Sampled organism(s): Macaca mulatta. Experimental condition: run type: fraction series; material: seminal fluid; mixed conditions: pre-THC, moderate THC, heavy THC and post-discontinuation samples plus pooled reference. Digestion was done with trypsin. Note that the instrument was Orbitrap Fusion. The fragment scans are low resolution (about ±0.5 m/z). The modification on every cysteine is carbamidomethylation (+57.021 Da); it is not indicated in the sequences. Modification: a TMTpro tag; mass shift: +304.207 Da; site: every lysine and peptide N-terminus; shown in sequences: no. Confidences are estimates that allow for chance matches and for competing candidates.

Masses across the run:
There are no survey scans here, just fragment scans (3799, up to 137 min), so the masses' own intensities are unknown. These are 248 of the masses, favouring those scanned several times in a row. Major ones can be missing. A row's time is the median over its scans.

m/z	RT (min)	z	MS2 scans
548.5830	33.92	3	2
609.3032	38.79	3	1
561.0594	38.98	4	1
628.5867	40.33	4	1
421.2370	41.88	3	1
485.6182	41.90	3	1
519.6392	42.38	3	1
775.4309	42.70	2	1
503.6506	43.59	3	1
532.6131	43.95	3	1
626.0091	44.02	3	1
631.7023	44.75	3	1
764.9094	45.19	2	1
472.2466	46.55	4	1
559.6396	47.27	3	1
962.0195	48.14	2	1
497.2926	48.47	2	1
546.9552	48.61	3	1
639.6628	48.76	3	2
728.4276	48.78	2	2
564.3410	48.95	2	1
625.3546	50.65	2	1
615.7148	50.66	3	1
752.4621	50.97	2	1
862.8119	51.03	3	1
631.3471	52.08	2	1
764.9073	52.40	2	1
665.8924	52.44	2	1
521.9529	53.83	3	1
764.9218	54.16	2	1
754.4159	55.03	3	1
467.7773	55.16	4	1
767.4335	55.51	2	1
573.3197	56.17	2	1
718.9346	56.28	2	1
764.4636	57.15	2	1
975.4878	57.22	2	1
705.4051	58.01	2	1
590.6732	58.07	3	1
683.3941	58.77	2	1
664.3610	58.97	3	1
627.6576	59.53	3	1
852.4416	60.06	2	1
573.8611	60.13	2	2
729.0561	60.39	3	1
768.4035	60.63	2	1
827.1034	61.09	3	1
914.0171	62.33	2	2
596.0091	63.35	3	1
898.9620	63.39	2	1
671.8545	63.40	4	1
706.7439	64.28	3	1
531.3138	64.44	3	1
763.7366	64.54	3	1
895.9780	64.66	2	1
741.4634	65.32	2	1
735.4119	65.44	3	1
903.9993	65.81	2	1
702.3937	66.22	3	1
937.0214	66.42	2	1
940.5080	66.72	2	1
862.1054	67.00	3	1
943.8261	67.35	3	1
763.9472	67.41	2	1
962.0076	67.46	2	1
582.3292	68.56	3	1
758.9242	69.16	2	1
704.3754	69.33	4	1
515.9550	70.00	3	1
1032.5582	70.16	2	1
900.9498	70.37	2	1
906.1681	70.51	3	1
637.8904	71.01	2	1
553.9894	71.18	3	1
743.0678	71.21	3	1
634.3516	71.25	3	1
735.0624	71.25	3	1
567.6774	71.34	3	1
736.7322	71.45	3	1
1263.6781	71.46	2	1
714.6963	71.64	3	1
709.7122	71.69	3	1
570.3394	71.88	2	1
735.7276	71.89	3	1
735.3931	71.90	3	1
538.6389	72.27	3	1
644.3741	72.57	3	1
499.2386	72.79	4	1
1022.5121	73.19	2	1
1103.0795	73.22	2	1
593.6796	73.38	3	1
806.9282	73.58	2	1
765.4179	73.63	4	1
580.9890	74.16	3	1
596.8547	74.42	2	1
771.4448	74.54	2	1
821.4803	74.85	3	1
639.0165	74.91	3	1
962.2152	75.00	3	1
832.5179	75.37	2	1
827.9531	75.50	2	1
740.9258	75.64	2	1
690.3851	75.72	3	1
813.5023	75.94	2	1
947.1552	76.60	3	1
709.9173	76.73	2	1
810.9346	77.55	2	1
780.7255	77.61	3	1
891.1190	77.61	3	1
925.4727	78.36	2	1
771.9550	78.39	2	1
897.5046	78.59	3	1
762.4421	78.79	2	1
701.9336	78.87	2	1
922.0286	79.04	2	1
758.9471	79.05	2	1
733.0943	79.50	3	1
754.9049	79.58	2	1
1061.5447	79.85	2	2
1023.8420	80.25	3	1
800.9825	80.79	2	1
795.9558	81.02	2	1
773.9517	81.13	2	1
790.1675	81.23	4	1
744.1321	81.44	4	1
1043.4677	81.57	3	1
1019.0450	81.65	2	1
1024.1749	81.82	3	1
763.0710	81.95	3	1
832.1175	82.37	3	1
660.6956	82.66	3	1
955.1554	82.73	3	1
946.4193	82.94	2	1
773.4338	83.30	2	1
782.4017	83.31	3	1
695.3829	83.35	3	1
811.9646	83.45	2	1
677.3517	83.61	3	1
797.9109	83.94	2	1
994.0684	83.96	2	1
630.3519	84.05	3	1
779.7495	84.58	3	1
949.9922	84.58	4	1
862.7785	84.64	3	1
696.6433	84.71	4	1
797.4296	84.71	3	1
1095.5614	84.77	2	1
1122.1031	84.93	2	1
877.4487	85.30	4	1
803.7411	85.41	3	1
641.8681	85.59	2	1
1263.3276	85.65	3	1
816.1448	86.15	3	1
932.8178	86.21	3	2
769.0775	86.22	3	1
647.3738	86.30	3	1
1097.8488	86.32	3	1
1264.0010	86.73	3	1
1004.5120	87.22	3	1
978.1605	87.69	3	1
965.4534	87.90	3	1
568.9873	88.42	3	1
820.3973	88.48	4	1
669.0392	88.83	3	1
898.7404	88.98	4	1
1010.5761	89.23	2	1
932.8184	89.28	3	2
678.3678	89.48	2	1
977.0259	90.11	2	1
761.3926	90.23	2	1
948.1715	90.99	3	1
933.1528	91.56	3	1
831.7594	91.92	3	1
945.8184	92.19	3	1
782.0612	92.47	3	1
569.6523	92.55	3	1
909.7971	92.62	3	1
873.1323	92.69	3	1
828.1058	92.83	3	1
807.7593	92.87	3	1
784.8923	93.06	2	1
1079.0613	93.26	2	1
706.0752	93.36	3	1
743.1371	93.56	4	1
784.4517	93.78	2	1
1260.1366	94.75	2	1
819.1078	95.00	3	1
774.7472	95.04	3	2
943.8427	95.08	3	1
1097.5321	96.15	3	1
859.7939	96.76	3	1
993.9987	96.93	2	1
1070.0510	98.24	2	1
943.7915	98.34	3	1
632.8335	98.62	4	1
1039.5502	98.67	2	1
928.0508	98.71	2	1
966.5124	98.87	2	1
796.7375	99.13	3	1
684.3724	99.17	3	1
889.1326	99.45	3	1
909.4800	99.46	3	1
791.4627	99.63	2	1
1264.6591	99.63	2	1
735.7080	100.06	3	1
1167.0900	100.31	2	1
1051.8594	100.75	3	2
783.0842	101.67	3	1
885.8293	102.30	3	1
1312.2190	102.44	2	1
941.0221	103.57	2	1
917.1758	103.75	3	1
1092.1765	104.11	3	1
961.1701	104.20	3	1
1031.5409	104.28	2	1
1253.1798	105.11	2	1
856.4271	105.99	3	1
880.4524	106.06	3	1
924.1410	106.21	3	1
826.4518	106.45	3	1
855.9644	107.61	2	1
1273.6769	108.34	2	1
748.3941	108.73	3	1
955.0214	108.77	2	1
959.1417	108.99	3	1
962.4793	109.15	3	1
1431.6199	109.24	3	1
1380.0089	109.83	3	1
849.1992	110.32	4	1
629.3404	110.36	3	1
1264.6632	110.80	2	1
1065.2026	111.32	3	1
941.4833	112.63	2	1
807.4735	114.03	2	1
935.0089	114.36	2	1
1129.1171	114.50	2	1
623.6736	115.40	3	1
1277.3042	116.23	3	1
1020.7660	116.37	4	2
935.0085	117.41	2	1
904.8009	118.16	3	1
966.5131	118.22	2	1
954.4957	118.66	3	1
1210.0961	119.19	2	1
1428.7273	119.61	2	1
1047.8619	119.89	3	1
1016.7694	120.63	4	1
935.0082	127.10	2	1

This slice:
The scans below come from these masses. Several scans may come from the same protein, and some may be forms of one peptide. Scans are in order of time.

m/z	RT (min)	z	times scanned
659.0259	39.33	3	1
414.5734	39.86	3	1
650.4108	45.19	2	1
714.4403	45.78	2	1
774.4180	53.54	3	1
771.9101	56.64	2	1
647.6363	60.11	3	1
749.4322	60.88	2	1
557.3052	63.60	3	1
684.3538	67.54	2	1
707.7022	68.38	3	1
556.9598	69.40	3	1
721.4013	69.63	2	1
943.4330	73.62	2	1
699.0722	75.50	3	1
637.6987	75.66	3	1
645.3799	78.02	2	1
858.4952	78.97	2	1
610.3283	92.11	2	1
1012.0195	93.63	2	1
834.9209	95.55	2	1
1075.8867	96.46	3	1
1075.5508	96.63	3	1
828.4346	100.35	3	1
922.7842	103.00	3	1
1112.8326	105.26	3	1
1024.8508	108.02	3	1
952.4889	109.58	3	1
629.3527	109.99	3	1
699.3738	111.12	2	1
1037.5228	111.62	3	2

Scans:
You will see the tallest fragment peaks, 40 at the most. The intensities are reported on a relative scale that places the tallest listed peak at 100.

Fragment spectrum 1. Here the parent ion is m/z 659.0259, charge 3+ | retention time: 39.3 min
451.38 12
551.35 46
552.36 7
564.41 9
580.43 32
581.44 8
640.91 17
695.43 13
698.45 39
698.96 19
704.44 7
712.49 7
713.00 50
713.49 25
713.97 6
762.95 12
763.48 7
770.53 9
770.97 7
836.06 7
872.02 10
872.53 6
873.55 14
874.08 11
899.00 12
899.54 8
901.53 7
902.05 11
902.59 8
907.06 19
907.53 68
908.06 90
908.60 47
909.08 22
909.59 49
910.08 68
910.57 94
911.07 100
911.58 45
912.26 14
Fragment matches: {"y1": 451.38, "y2": 580.43, "y3": 695.43, "y4++": 564.41, "y6++": 713.00, "y7++": 770.53, "b2": 551.35, "b5++": 640.91, "b6++": 698.45, "b7++": 762.95, "b2 isotope": 552.36, "y2 isotope": 581.44}
Peptide: MDCHKDEK (confident)

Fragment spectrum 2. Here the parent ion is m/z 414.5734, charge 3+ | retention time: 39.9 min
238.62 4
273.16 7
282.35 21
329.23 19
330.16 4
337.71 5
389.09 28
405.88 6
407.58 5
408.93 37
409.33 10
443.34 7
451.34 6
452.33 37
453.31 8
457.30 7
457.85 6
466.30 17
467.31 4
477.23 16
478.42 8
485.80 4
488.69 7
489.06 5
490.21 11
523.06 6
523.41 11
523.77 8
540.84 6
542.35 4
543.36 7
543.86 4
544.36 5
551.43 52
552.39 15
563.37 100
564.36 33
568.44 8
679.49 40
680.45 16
Fragment matches: {"y3": 329.23, "y4": 466.30, "y5": 563.37, "y5++": 282.35, "b1": 452.33, "b2": 551.43, "b3": 679.49, "b4++": 389.09, "b5++": 457.30, "b6++": 485.80, "a2": 523.41, "precursor-H2O+++": 408.93, "b1 isotope": 453.31, "y4 isotope": 467.31, "b2 isotope": 552.39, "y5 isotope": 564.36, "b3 isotope": 680.45}
Peptide: FVQPHGPR (confident)

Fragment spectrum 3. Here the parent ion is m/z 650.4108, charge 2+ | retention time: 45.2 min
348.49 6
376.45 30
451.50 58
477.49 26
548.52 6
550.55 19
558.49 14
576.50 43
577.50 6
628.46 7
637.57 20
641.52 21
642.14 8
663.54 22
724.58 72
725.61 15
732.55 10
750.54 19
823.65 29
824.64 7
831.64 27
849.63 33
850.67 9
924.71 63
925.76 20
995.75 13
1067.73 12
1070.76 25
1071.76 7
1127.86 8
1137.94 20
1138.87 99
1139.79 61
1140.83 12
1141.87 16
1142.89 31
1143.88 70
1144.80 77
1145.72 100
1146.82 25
Fragment matches: {"y1": 451.50, "y2": 550.55, "y3": 637.57, "y4": 724.58, "y5": 823.65, "y6": 924.71, "b1": 376.45, "b2": 477.49, "b3": 576.50, "b4": 663.54, "b5": 750.54, "b6": 849.63, "b3-H2O": 558.49, "b5-H2O": 732.55, "b6-H2O": 831.64, "a1": 348.49, "a3": 548.52, "precursor-H2O++": 641.52, "b3 isotope": 577.50, "y4 isotope": 725.61, "y5 isotope": 824.64, "b6 isotope": 850.67, "y6 isotope": 925.76}
Peptide: ATVSSVK (confident)

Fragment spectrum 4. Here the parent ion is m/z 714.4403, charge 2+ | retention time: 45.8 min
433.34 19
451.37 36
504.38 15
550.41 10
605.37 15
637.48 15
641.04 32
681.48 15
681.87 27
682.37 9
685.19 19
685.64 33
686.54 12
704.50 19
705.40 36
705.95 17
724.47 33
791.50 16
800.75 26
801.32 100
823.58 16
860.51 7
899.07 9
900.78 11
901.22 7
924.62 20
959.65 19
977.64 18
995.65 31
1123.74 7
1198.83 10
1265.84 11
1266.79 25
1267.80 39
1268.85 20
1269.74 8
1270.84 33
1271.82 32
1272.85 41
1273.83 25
Relative to scan 3, this peptide measures about 128.06 Da heavier. The peaks in common include scan 3's y1, y2, y3, y4, y5 and y6. Moved by the same mass: that scan's b1 to 504.38 (b2 here), b2 to 605.37 (b3 here), b3 to 704.50 (b4 here), b4 to 791.50 (b5 here), b6 to 977.64 (b7 here).
Fragment matches: {"y1": 451.37, "y2": 550.41, "y3": 637.48, "y4": 724.47, "y5": 823.58, "y6": 924.62, "y7": 995.65, "b1": 433.34, "b2": 504.38, "b3": 605.37, "b4": 704.50, "b5": 791.50, "b7": 977.64, "b6-H2O": 860.51, "b7-H2O": 959.65, "precursor-H2O++": 705.40}
Peptide: QATVSSVK (confident)

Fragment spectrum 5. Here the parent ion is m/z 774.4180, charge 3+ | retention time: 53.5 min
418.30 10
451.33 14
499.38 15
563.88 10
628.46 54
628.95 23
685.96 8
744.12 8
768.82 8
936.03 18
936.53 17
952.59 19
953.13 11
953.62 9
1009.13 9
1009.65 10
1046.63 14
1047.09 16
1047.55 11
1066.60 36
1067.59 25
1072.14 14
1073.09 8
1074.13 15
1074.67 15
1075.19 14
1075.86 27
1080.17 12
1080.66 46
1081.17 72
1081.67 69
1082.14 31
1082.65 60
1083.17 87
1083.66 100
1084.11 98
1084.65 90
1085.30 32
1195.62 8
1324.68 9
Fragment matches: {"y1": 451.33, "y3++": 499.38, "y4++": 563.88, "y5++": 628.46, "y6++": 685.96, "y10++": 952.59, "b1": 418.30, "b6": 1066.60, "b7": 1195.62, "b8": 1324.68, "b10++": 936.03, "b6 isotope": 1067.59}
Peptide: LCCVNDEENKK (fairly confident)

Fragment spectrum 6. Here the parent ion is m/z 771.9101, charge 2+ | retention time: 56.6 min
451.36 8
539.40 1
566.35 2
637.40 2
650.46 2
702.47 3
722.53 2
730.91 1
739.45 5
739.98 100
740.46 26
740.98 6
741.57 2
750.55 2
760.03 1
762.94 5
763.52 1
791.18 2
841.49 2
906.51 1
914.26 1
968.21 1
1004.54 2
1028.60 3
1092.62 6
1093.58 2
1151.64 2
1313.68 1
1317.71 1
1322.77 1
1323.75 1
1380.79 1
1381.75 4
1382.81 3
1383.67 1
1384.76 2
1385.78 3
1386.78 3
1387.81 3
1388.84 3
Fragment matches: {"y1": 451.36, "y2": 566.35, "y3": 637.40, "y5": 841.49, "b2": 539.40, "b3": 702.47, "b5": 906.51, "b7": 1092.62, "precursor-H2O++": 762.94, "b7 isotope": 1093.58}
Peptide: SFYGM[+15.9949]ADK (fairly confident)

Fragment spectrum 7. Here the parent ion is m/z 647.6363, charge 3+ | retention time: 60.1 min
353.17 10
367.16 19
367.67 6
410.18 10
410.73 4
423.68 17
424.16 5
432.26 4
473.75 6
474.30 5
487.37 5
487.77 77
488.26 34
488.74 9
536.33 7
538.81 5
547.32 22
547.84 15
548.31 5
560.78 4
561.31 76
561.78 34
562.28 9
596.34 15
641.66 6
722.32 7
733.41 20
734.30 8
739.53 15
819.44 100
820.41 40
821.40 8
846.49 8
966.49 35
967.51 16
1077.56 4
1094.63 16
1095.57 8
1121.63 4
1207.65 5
Fragment matches: no ion series assigned
Peptide: not identified

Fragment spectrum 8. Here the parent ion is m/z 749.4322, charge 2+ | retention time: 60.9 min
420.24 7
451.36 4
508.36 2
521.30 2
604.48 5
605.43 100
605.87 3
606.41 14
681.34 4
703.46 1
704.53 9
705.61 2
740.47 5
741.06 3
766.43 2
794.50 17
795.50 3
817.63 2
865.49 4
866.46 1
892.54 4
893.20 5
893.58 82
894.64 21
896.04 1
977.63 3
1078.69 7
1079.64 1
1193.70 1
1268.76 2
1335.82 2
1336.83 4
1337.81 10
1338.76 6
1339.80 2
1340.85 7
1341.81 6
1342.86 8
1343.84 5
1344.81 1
Fragment matches: {"y1": 451.36, "y2": 508.36, "y3": 605.43, "y4": 704.53, "y5": 817.63, "y6": 977.63, "y7": 1078.69, "b1": 420.24, "b2": 521.30, "b3": 681.34, "b4": 794.50, "b5": 893.58, "a4": 766.43, "a5": 865.49, "precursor-H2O++": 740.47, "y4 isotope": 705.61, "b4 isotope": 795.50, "b5 isotope": 894.64, "y7 isotope": 1079.64}
Peptide: DTCLVPGK (confident)

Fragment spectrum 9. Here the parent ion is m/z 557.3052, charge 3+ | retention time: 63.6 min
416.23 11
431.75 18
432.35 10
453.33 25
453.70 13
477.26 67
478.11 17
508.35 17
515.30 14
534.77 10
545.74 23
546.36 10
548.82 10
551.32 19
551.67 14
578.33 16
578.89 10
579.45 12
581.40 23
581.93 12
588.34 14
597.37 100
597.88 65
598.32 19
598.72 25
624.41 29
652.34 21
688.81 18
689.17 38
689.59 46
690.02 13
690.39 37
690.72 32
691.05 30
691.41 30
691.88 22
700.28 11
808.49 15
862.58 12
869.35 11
Fragment matches: {"y4": 416.23, "y5": 515.30, "y6": 652.34, "y8": 862.58, "y8++": 431.75, "y11++": 597.37, "b2": 477.26, "b3": 624.41, "b5": 808.49, "b6++": 453.33, "b8++": 578.33, "b11-H2O++": 691.05, "precursor-H2O+++": 551.32, "b2 isotope": 478.11}
Peptide: GDFPSPIHVSGPR (confident)

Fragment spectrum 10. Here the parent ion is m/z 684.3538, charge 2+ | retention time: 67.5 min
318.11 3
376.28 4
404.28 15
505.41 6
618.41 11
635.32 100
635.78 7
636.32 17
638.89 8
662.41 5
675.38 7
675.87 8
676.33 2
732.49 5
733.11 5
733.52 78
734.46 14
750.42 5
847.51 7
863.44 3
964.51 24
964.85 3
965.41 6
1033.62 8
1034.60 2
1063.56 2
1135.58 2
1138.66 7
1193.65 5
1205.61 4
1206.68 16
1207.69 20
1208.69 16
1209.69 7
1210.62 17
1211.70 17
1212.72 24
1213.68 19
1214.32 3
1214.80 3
Fragment matches: {"y4": 635.32, "y5": 750.42, "y6": 863.44, "y7": 964.51, "b1": 404.28, "b2": 505.41, "b3": 618.41, "b4": 733.52, "b5": 847.51, "b6": 1033.62, "b7": 1193.65, "a1": 376.28, "precursor-H2O++": 675.38, "b4 isotope": 734.46, "b6 isotope": 1034.60}
Peptide: VTIDNWCR (confident)

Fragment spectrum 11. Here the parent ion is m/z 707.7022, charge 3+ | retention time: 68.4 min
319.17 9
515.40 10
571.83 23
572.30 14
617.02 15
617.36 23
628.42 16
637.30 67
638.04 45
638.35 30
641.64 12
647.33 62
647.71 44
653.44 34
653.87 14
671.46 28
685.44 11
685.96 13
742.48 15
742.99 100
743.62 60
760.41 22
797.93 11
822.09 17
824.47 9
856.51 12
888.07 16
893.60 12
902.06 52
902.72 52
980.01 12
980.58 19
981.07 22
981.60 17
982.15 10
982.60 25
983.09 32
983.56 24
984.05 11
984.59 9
Fragment matches: no ion series assigned
Peptide: no peptide assigned

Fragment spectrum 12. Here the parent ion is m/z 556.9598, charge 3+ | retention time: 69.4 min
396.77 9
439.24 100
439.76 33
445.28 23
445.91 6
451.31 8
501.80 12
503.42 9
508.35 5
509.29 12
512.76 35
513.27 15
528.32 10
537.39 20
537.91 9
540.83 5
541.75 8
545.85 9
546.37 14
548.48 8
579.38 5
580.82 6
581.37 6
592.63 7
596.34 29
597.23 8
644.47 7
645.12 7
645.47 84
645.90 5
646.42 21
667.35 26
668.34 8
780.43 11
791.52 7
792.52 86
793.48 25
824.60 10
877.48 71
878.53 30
Fragment matches: {"y4": 509.29, "y5": 596.34, "y6": 667.35, "y7": 780.43, "y8": 877.48, "y8++": 439.24, "y9++": 512.76, "b3": 546.37, "b4": 645.47, "b5": 792.52, "b6++": 445.28, "b7++": 501.80, "b8++": 537.39, "b9++": 580.82, "b3-H2O or b8-H2O++": 528.32, "y5 isotope": 597.23, "y6 isotope": 668.34, "b5 isotope": 793.48, "y8 isotope": 878.53}
Peptide: GPSVFPLASCSRS (confident)

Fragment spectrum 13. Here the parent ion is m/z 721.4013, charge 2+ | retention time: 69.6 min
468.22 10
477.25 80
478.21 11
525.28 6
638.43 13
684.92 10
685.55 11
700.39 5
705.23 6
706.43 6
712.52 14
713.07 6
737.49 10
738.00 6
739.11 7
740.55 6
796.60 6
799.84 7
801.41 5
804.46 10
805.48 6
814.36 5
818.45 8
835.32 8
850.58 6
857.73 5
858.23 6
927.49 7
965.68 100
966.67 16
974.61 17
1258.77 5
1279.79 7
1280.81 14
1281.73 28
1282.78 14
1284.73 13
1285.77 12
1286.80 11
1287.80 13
Fragment matches: {"y5": 477.25, "y8": 804.46, "y10": 974.61, "b1": 468.22, "b2": 525.28, "b3": 638.43, "b4": 737.49, "b5": 850.58, "b6": 965.68, "precursor-H2O++": 712.52, "y5 isotope": 478.21, "y8 isotope": 805.48, "b6 isotope": 966.67}
Peptide: YGIVLDAGSSR (confident)

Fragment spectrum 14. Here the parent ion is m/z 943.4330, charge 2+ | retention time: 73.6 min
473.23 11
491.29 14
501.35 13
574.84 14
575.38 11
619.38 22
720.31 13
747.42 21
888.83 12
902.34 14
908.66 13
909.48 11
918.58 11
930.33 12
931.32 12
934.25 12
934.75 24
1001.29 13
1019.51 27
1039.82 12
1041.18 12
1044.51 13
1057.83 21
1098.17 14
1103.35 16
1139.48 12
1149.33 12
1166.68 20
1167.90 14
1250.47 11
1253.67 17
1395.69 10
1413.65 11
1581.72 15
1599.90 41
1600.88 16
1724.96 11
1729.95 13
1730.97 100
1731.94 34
Fragment matches: {"y4": 473.23, "y6": 720.31, "y10": 1139.48, "b1": 491.29, "b2": 619.38, "b3": 747.42, "b5": 918.58, "b6": 1019.51, "b7": 1166.68, "b8": 1253.67, "b9": 1413.65, "b11": 1599.90, "b12": 1730.97, "y11-NH3": 1250.47, "b11-H2O": 1581.72, "y12 or b9-H2O": 1395.69, "precursor-H2O++": 934.75, "b11 isotope": 1600.88, "b12 isotope": 1731.94}
Peptide: WQQGNTFSCSVMH (confident)

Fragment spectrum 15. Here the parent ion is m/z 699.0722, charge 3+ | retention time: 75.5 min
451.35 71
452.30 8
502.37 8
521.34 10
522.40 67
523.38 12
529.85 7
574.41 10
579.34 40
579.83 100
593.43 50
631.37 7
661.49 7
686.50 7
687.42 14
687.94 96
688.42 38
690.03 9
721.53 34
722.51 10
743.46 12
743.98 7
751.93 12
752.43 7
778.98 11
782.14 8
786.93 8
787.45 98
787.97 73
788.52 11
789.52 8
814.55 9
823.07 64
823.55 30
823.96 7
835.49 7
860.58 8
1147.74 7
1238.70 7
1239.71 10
Fragment matches: {"y1": 451.35, "y2": 522.40, "y3": 593.43, "y4": 721.53, "b4": 661.49, "b6": 860.58, "b9": 1147.74, "b9++": 574.41, "b10++": 631.37, "b11++": 687.94, "b12++": 751.93, "b13++": 787.45, "b14++": 823.07, "b8-H2O++": 529.85, "y1 isotope": 452.30, "y2 isotope": 523.38, "y4 isotope": 722.51}
Peptide: GSLVQASEANLQAAK (confident)

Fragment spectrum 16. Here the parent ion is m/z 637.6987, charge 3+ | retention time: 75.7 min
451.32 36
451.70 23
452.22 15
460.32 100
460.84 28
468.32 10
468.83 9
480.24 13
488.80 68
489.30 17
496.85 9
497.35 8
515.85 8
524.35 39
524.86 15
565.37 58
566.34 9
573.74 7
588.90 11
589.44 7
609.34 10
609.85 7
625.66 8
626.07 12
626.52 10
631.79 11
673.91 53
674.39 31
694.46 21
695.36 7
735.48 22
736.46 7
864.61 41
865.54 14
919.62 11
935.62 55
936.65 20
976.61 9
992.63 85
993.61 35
Fragment matches: {"y1": 451.32, "y2": 565.37, "y3": 694.46, "y5": 919.62, "y5++": 460.32, "y6": 976.61, "y6++": 488.80, "y7++": 524.35, "y8++": 588.90, "b4": 735.48, "b5": 864.61, "b6": 935.62, "b6++": 468.32, "b7": 992.63, "b7++": 496.85, "b9++": 609.34, "b10++": 673.91, "precursor-H2O+++": 631.79, "y2 isotope": 566.34, "y3 isotope": 695.36, "b4 isotope": 736.46, "b5 isotope": 865.54, "b6 isotope": 936.65, "b7 isotope": 993.61}
Peptide: AFLVEAGPQENK (confident)

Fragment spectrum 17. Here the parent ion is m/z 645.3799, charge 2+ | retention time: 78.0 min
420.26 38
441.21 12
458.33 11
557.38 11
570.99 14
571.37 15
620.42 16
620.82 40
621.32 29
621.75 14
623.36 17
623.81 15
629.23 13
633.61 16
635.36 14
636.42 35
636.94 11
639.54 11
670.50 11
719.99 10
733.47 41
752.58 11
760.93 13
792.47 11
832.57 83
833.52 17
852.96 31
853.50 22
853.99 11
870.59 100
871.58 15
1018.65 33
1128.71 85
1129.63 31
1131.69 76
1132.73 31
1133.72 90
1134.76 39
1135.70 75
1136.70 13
Fragment matches: {"y3": 458.33, "y4": 557.38, "y5": 670.50, "y7": 870.59, "b1": 420.26, "b3": 620.42, "b4": 733.47, "b5": 832.57, "b6": 1018.65, "y3-NH3": 441.21, "precursor-H2O++": 636.42, "b5 isotope": 833.52, "y7 isotope": 871.58}
Peptide: DTVIVWPR (confident)

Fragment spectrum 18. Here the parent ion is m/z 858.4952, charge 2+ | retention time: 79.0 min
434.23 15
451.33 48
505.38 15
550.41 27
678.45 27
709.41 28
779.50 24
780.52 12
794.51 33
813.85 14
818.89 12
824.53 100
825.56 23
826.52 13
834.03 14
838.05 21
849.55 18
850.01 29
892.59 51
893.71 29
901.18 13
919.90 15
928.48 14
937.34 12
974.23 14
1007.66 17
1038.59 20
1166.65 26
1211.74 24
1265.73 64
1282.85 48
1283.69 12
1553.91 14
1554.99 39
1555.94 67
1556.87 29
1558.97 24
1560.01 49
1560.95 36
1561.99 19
Fragment matches: {"y1": 451.33, "y2": 550.41, "y3": 678.45, "y4": 779.50, "y5": 892.59, "y6": 1007.66, "y8": 1211.74, "y9": 1282.85, "b1": 434.23, "b2": 505.38, "b4": 709.41, "b5": 824.53, "b7": 1038.59, "b8": 1166.65, "b9": 1265.73, "precursor-H2O++": 849.55, "y4 isotope": 780.52, "b5 isotope": 825.56, "y5 isotope": 893.71, "y9 isotope": 1283.69}
Peptide: EAGFDLTQVK (confident)

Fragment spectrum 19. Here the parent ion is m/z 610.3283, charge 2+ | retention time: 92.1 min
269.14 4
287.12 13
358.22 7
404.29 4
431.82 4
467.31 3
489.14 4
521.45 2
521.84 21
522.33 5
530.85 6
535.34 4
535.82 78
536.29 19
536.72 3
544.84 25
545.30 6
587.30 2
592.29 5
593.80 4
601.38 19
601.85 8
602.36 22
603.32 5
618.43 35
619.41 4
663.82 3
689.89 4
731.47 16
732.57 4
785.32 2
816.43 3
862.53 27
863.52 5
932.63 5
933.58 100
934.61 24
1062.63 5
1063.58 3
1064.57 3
Fragment matches: {"y2": 287.12, "y3": 358.22, "y4": 489.14, "y5": 602.36, "y7": 816.43, "b1": 404.29, "b3": 618.43, "b4": 731.47, "b5": 862.53, "b6": 933.58, "b7++": 535.82, "y2-H2O": 269.14, "precursor-H2O++": 601.38, "y5 isotope": 603.32, "b3 isotope": 619.41, "b4 isotope": 732.57, "b5 isotope": 863.52, "b6 isotope": 934.61}
Peptide: VVDLMAHM (confident)

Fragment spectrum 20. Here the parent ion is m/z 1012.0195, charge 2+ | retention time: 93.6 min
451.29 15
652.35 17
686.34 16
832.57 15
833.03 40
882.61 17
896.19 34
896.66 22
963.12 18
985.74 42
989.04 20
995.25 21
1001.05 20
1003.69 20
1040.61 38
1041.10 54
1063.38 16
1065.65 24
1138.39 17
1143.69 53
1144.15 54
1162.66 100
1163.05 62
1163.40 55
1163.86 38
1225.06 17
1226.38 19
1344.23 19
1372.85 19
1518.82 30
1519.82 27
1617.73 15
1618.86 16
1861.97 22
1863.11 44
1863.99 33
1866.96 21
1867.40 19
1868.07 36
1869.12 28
Fragment matches: {"y5": 686.34, "y12": 1518.82, "y13": 1617.73, "b3": 652.35, "b5": 882.61, "y12 isotope": 1519.82, "y13 isotope": 1618.86}
Peptide: TVFTEEQVVNFYSR (fairly confident)

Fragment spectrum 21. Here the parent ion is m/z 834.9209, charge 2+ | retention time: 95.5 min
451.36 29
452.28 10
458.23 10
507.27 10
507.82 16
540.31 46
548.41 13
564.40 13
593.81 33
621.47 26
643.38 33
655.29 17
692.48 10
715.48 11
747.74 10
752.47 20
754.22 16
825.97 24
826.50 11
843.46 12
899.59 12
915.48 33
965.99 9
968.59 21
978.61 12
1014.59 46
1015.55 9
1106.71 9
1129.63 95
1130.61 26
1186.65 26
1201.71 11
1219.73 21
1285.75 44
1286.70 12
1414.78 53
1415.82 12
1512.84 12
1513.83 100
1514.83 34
Fragment matches: {"y5": 540.31, "y6": 655.29, "b3": 752.47, "b4": 915.48, "b5": 1014.59, "b6": 1129.63, "b7": 1186.65, "b8": 1285.75, "b9": 1414.78, "b10": 1513.83, "b2-H2O": 548.41, "precursor-H2O++": 825.97, "b5 isotope": 1015.55, "b6 isotope": 1130.61, "b8 isotope": 1286.70, "b9 isotope": 1415.82, "b10 isotope": 1514.83}
Peptide: FNWYVDGVEVH (confident)

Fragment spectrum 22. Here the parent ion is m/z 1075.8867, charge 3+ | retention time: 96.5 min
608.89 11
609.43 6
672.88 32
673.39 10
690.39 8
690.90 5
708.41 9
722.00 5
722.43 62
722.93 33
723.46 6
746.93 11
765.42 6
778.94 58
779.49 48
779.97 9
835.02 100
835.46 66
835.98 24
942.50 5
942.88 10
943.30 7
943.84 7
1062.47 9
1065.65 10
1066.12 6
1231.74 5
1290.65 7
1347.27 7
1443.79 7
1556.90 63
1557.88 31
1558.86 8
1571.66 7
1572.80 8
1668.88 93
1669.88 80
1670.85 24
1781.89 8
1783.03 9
Fragment matches: {"y10": 1231.74, "y13": 1571.66, "y14": 1668.88, "y14++": 835.02, "y15": 1781.89, "y18++": 1062.47, "b8++": 608.89, "b9++": 672.88, "b10": 1443.79, "b10++": 722.43, "b11": 1556.90, "b11++": 778.94, "b11 isotope": 1557.88, "y13 isotope": 1572.80, "y14 isotope": 1669.88, "y15 isotope": 1783.03}
Peptide: LQIHSM[+15.9949]ADQVLPPGWQEEQAITWAR with an M+1 precursor (fairly confident)

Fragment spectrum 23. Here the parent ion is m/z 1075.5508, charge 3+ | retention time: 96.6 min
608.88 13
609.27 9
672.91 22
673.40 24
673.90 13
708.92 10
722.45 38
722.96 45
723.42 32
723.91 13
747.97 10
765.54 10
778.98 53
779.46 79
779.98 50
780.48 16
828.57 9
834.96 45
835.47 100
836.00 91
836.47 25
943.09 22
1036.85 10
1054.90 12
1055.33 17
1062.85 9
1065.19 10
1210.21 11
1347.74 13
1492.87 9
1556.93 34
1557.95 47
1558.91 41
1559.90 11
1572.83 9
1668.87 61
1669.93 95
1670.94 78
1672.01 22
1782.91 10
Fragment matches: {"y14": 1668.87, "y14++": 834.96, "y18++": 1062.85, "b8++": 608.88, "b9++": 672.91, "b10++": 722.45, "b11": 1556.93, "b11++": 778.98, "y7-NH3": 828.57}
Peptide: LQIHSM[+15.9949]ADQVLPPGWQEEQAITWAR (fairly confident)

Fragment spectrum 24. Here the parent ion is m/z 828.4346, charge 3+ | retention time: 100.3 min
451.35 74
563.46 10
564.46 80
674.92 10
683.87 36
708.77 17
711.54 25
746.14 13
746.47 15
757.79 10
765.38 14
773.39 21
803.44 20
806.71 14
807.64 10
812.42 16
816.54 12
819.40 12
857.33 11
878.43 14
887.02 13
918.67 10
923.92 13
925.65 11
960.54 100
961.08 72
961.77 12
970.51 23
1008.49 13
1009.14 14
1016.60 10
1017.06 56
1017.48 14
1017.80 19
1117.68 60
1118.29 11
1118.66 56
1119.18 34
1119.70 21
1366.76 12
Fragment matches: {"y1": 451.35, "y2": 564.46, "y3": 711.54, "y9": 1366.76, "y9++": 683.87, "y10++": 757.79, "b6": 970.51, "b7": 1117.68, "b11++": 773.39, "b13++": 887.02, "b14++": 960.54, "b15++": 1017.06, "y9-H2O++": 674.92}
Peptide: YATSNEFPDDTLNFIK (fairly confident)

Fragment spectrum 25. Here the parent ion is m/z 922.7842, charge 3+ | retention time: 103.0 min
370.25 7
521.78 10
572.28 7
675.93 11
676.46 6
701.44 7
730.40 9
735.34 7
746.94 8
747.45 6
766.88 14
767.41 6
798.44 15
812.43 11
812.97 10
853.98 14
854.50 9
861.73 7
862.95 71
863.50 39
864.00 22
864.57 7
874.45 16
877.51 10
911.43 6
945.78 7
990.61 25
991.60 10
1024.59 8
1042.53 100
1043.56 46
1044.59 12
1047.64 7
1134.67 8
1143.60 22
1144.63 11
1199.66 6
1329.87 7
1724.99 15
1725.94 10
Fragment matches: {"y3": 370.25, "y6": 730.40, "y8": 874.45, "y10": 1042.53, "y10++": 521.78, "y11": 1143.60, "y11++": 572.28, "y18++": 945.78, "b5": 877.51, "b6": 990.61, "b7": 1047.64, "b8": 1134.67, "b10++": 675.93, "b12++": 812.43, "b13": 1724.99, "b13++": 862.95, "b14++": 911.43, "y10-H2O": 1024.59, "b11-H2O++": 746.94, "b13-H2O++": 853.98, "b6 isotope": 991.60, "y10 isotope": 1043.56, "y11 isotope": 1144.63, "b13 isotope": 1725.94}
Peptide: ELGCLLGSDTCLTPAGSSCITLH (fairly confident)

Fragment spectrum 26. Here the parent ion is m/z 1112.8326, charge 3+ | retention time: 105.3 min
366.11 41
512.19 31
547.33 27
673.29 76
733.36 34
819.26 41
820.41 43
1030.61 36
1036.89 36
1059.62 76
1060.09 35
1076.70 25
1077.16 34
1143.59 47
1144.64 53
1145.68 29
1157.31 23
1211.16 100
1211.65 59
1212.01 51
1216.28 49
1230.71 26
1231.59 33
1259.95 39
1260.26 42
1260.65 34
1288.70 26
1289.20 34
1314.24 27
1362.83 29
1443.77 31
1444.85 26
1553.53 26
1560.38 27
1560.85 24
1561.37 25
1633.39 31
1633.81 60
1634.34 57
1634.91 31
Fragment matches: {"y5": 547.33, "y7": 733.36, "y8": 820.41, "y10": 1030.61, "y12": 1144.64, "y13": 1231.59, "b7": 1143.59, "b8": 1230.71, "b11": 1443.77, "b28++": 1553.53, "y12 isotope": 1145.68, "b11 isotope": 1444.85}
Peptide: MMCVGFLSGGVDSCQGDSGGPLSSVEADGR (fairly confident)

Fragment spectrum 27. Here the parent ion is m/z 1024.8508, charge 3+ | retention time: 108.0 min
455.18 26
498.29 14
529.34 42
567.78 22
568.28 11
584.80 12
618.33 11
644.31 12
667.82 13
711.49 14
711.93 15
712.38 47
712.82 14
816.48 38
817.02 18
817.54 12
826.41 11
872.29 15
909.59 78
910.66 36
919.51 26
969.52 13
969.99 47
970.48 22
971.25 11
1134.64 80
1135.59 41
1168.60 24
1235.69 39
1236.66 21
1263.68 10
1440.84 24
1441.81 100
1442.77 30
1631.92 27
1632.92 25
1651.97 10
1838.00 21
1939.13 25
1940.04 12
Fragment matches: {"y5": 529.34, "y6": 644.31, "y9": 909.59, "y11": 1134.64, "y11++": 567.78, "y12": 1235.69, "y12++": 618.33, "y13++": 711.49, "y15": 1631.92, "y15++": 816.48, "b7": 1168.60, "b10": 1441.81, "b12": 1651.97, "b12++": 826.41, "b13": 1838.00, "b13++": 919.51, "b14": 1939.13, "b14++": 969.99, "b20-H2O++": 1263.68, "b24-H2O++": 1440.84, "y9 isotope": 910.66, "y11 isotope": 1135.59, "y12 isotope": 1236.66, "b10 isotope": 1442.77, "y15 isotope": 1632.92, "b14 isotope": 1940.04}
Peptide: DFCNN[+0.9840]LVTTAPLWTPQPPADPGSLR (doubtful); DFCN[+0.9840]NLVTTAPLWTPQPPADPGSLR (doubtful)
These differ only in where the modification sits.

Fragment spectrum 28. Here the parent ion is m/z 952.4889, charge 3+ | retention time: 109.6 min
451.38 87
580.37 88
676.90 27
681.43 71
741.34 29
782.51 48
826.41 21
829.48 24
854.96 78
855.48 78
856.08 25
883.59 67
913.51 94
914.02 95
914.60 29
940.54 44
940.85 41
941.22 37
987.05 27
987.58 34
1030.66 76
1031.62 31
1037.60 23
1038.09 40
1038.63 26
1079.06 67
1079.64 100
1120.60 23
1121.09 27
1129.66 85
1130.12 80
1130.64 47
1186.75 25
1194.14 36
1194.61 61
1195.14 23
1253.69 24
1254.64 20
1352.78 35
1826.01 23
Fragment matches: {"y1": 451.38, "y2": 580.37, "y3": 681.43, "y4": 782.51, "y5": 883.59, "y6": 1030.66, "y7": 1129.66, "y8": 1186.75, "b9": 1253.69, "b10": 1352.78, "b10++": 676.90, "b11++": 741.34, "b15": 1826.01, "b15++": 913.51, "b16++": 987.05, "b17++": 1037.60, "b13-H2O++": 826.41, "b14-H2O++": 854.96, "b18-H2O++": 1079.06, "b20-H2O++": 1194.14, "y6 isotope": 1031.62, "b9 isotope": 1254.64}
Peptide: WGDAGAEYVVESTGVFTTTEK (confident)

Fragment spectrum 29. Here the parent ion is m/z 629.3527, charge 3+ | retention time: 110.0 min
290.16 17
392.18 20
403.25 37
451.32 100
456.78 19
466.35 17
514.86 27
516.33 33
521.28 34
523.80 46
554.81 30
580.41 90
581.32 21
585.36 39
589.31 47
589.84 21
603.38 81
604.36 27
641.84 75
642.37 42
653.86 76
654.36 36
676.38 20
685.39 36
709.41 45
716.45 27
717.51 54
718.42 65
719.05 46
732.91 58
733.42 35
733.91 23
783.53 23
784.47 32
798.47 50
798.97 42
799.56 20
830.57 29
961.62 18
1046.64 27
Fragment matches: {"y1": 451.32, "y2": 580.41, "y3": 709.41, "y7++": 585.36, "y8++": 641.84, "b4": 717.51, "b5": 830.57, "b6++": 466.35, "b7": 1046.64, "b7++": 523.80, "b8++": 589.31, "b9++": 653.86, "b10++": 718.42, "b7-H2O++": 514.86, "y2 isotope": 581.32}
Peptide: LDAILTDMEEK (confident)

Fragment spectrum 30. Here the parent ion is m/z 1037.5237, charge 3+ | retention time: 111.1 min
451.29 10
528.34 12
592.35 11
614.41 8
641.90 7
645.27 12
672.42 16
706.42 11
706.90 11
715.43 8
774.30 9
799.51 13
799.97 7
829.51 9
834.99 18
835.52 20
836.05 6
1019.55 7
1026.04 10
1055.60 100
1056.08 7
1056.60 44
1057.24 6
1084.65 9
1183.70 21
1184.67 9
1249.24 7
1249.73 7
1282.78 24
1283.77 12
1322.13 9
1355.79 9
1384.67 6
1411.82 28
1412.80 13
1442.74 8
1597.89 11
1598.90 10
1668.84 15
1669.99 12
Fragment matches: {"y1": 451.29, "y2": 614.41, "y3": 715.43, "y4": 829.51, "y6": 1055.60, "y6++": 528.34, "y7": 1184.67, "y9": 1355.79, "y10": 1442.74, "b3": 672.42, "b7": 1084.65, "b8": 1183.70, "b8++": 592.35, "b9": 1282.78, "b9++": 641.90, "b10": 1411.82, "b10++": 706.42, "b11": 1597.89, "b11++": 799.51, "b12": 1668.84, "b12++": 834.99, "b20++": 1249.24, "b16-H2O++": 1019.55, "b9 isotope": 1283.77, "b10 isotope": 1412.80, "b11 isotope": 1598.90, "b12 isotope": 1669.99}
Peptide: GFYPSDIVVEWASNGQ[+0.9840]PENTYK (tentative); GFYPSDIVVEWASN[+0.9840]GQPENTYK (doubtful)
These differ only in where the modification sits.

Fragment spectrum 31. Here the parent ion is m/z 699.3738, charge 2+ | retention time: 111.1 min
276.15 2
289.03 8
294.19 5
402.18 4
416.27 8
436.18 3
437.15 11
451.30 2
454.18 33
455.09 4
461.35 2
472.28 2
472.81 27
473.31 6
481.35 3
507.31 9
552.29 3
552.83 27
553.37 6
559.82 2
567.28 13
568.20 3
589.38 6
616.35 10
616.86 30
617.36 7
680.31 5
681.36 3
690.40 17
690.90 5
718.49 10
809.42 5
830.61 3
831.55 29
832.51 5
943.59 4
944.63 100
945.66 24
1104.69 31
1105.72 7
Fragment matches: {"y2": 294.19, "y3": 454.18, "y4": 567.28, "y5": 680.31, "y6": 809.42, "b2": 461.35, "b3": 589.38, "b4": 718.49, "b5": 831.55, "b6": 944.63, "b7": 1104.69, "y2-H2O": 276.15, "y3-H2O": 436.18, "y3-NH3": 437.15, "precursor-H2O++": 690.40, "y3 isotope": 455.09, "y4 isotope": 568.20, "y5 isotope": 681.36, "b5 isotope": 832.51, "b6 isotope": 945.66, "b7 isotope": 1105.72}
Peptide: GVQELLCQF (confident)

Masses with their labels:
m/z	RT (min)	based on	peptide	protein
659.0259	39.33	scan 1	MDCHKDEK	GPX5
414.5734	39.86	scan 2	FVQPHGPR	Amine oxidase (G7MNG0)
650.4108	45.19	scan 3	ATVSSVK	GPX5
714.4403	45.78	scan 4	QATVSSVK	GPX5
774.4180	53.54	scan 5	LCCVNDEENKK	Beta-defensin (A0A8J8XVF9)
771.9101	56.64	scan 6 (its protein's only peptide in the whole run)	SFYGM[+15.9949]ADK	MGAT2 (rests on one peptide)
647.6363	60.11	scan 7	unlabelled	-
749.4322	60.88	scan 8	DTCLVPGK	CA4
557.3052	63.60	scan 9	GDFPSPIHVSGPR	Amine oxidase (G7MNG0)
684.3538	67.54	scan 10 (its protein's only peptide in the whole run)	VTIDNWCR	APLP2 (rests on one peptide)
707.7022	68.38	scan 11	unlabelled	-
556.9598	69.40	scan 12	GPSVFPLASCSRS	Ig-like domain-containing protein (F7HL06)
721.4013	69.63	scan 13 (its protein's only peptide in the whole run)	YGIVLDAGSSR	ENTPD3 (rests on one peptide)
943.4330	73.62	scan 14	WQQGNTFSCSVMH	Ig-like domain-containing protein (F7HL06)
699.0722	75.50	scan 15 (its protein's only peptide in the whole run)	GSLVQASEANLQAAK	ITIH1 (rests on one peptide)
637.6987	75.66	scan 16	AFLVEAGPQENK	CA4
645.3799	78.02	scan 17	DTVIVWPR	Amine oxidase (G7MNG0)
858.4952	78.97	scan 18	EAGFDLTQVK	NME8
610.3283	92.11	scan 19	VVDLMAHM	GAPDH
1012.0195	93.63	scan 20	TVFTEEQVVNFYSR	NME8
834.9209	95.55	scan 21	FNWYVDGVEVH	Ig-like domain-containing protein (F7HL06)
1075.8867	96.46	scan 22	LQIHSM[+15.9949]ADQVLPPGWQEEQAITWAR with an M+1 precursor	Amine oxidase (G7MNG0)
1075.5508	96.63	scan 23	LQIHSM[+15.9949]ADQVLPPGWQEEQAITWAR	Amine oxidase (G7MNG0)
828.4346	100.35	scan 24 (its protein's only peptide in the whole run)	YATSNEFPDDTLNFIK	Semaphorin-6A (G7MVK9) (rests on one peptide)
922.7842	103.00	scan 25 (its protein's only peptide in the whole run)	ELGCLLGSDTCLTPAGSSCITLH	LY6G5C (rests on one peptide)
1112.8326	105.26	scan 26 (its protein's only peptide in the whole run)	MMCVGFLSGGVDSCQGDSGGPLSSVEADGR	ST14 (rests on one peptide)
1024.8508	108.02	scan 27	DFCNN[+0.9840]LVTTAPLWTPQPPADPGSLR (only a guess)	CD177, if the peptide is right
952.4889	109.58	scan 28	WGDAGAEYVVESTGVFTTTEK	GAPDH
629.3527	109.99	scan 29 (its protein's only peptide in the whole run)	LDAILTDMEEK	PHYKPL (rests on one peptide)
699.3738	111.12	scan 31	GVQELLCQF	CD177
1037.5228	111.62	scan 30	GFYPSDIVVEWASNGQ[+0.9840]PENTYK (site uncertain)	Ig-like domain-containing protein (F7HL06)

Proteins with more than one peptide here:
- Scans 1, 3 and 4: 3 peptides of Glutathione peroxidase (GPX5, F6Q074). These scans cover residues 30-37 and 201-208 of its 221 residues.
- Scans 2, 9, 17, 22 and 23: 4 peptides of Amine oxidase (EGK_14339, G7MNG0). These scans cover residues 293-313, 599-623 and 716-723 of its 755 residues.
- Scans 8 and 16: 2 peptides of Carbonic anhydrase (CA4, F6PNY6). These scans cover residues 142-149 and 275-286 of its 471 residues.
- Scans 12, 14, 21 and 30: 4 peptides of Ig-like domain-containing protein (F7HL06). These scans cover residues 43-55, 192-202, 288-309 and 334-346 of its 438 residues.
- Scans 18 and 20: 2 peptides of Thioredoxin domain-containing protein 3 (NME8, F6QHM5). These scans cover residues 190-203 and 475-484 of its 588 residues.
- Scans 19 and 28: 2 peptides of Glyceraldehyde-3-phosphate dehydrogenase (GAPDH, I2CWU4). These scans cover residues 87-107 and 324-331 of its 335 residues.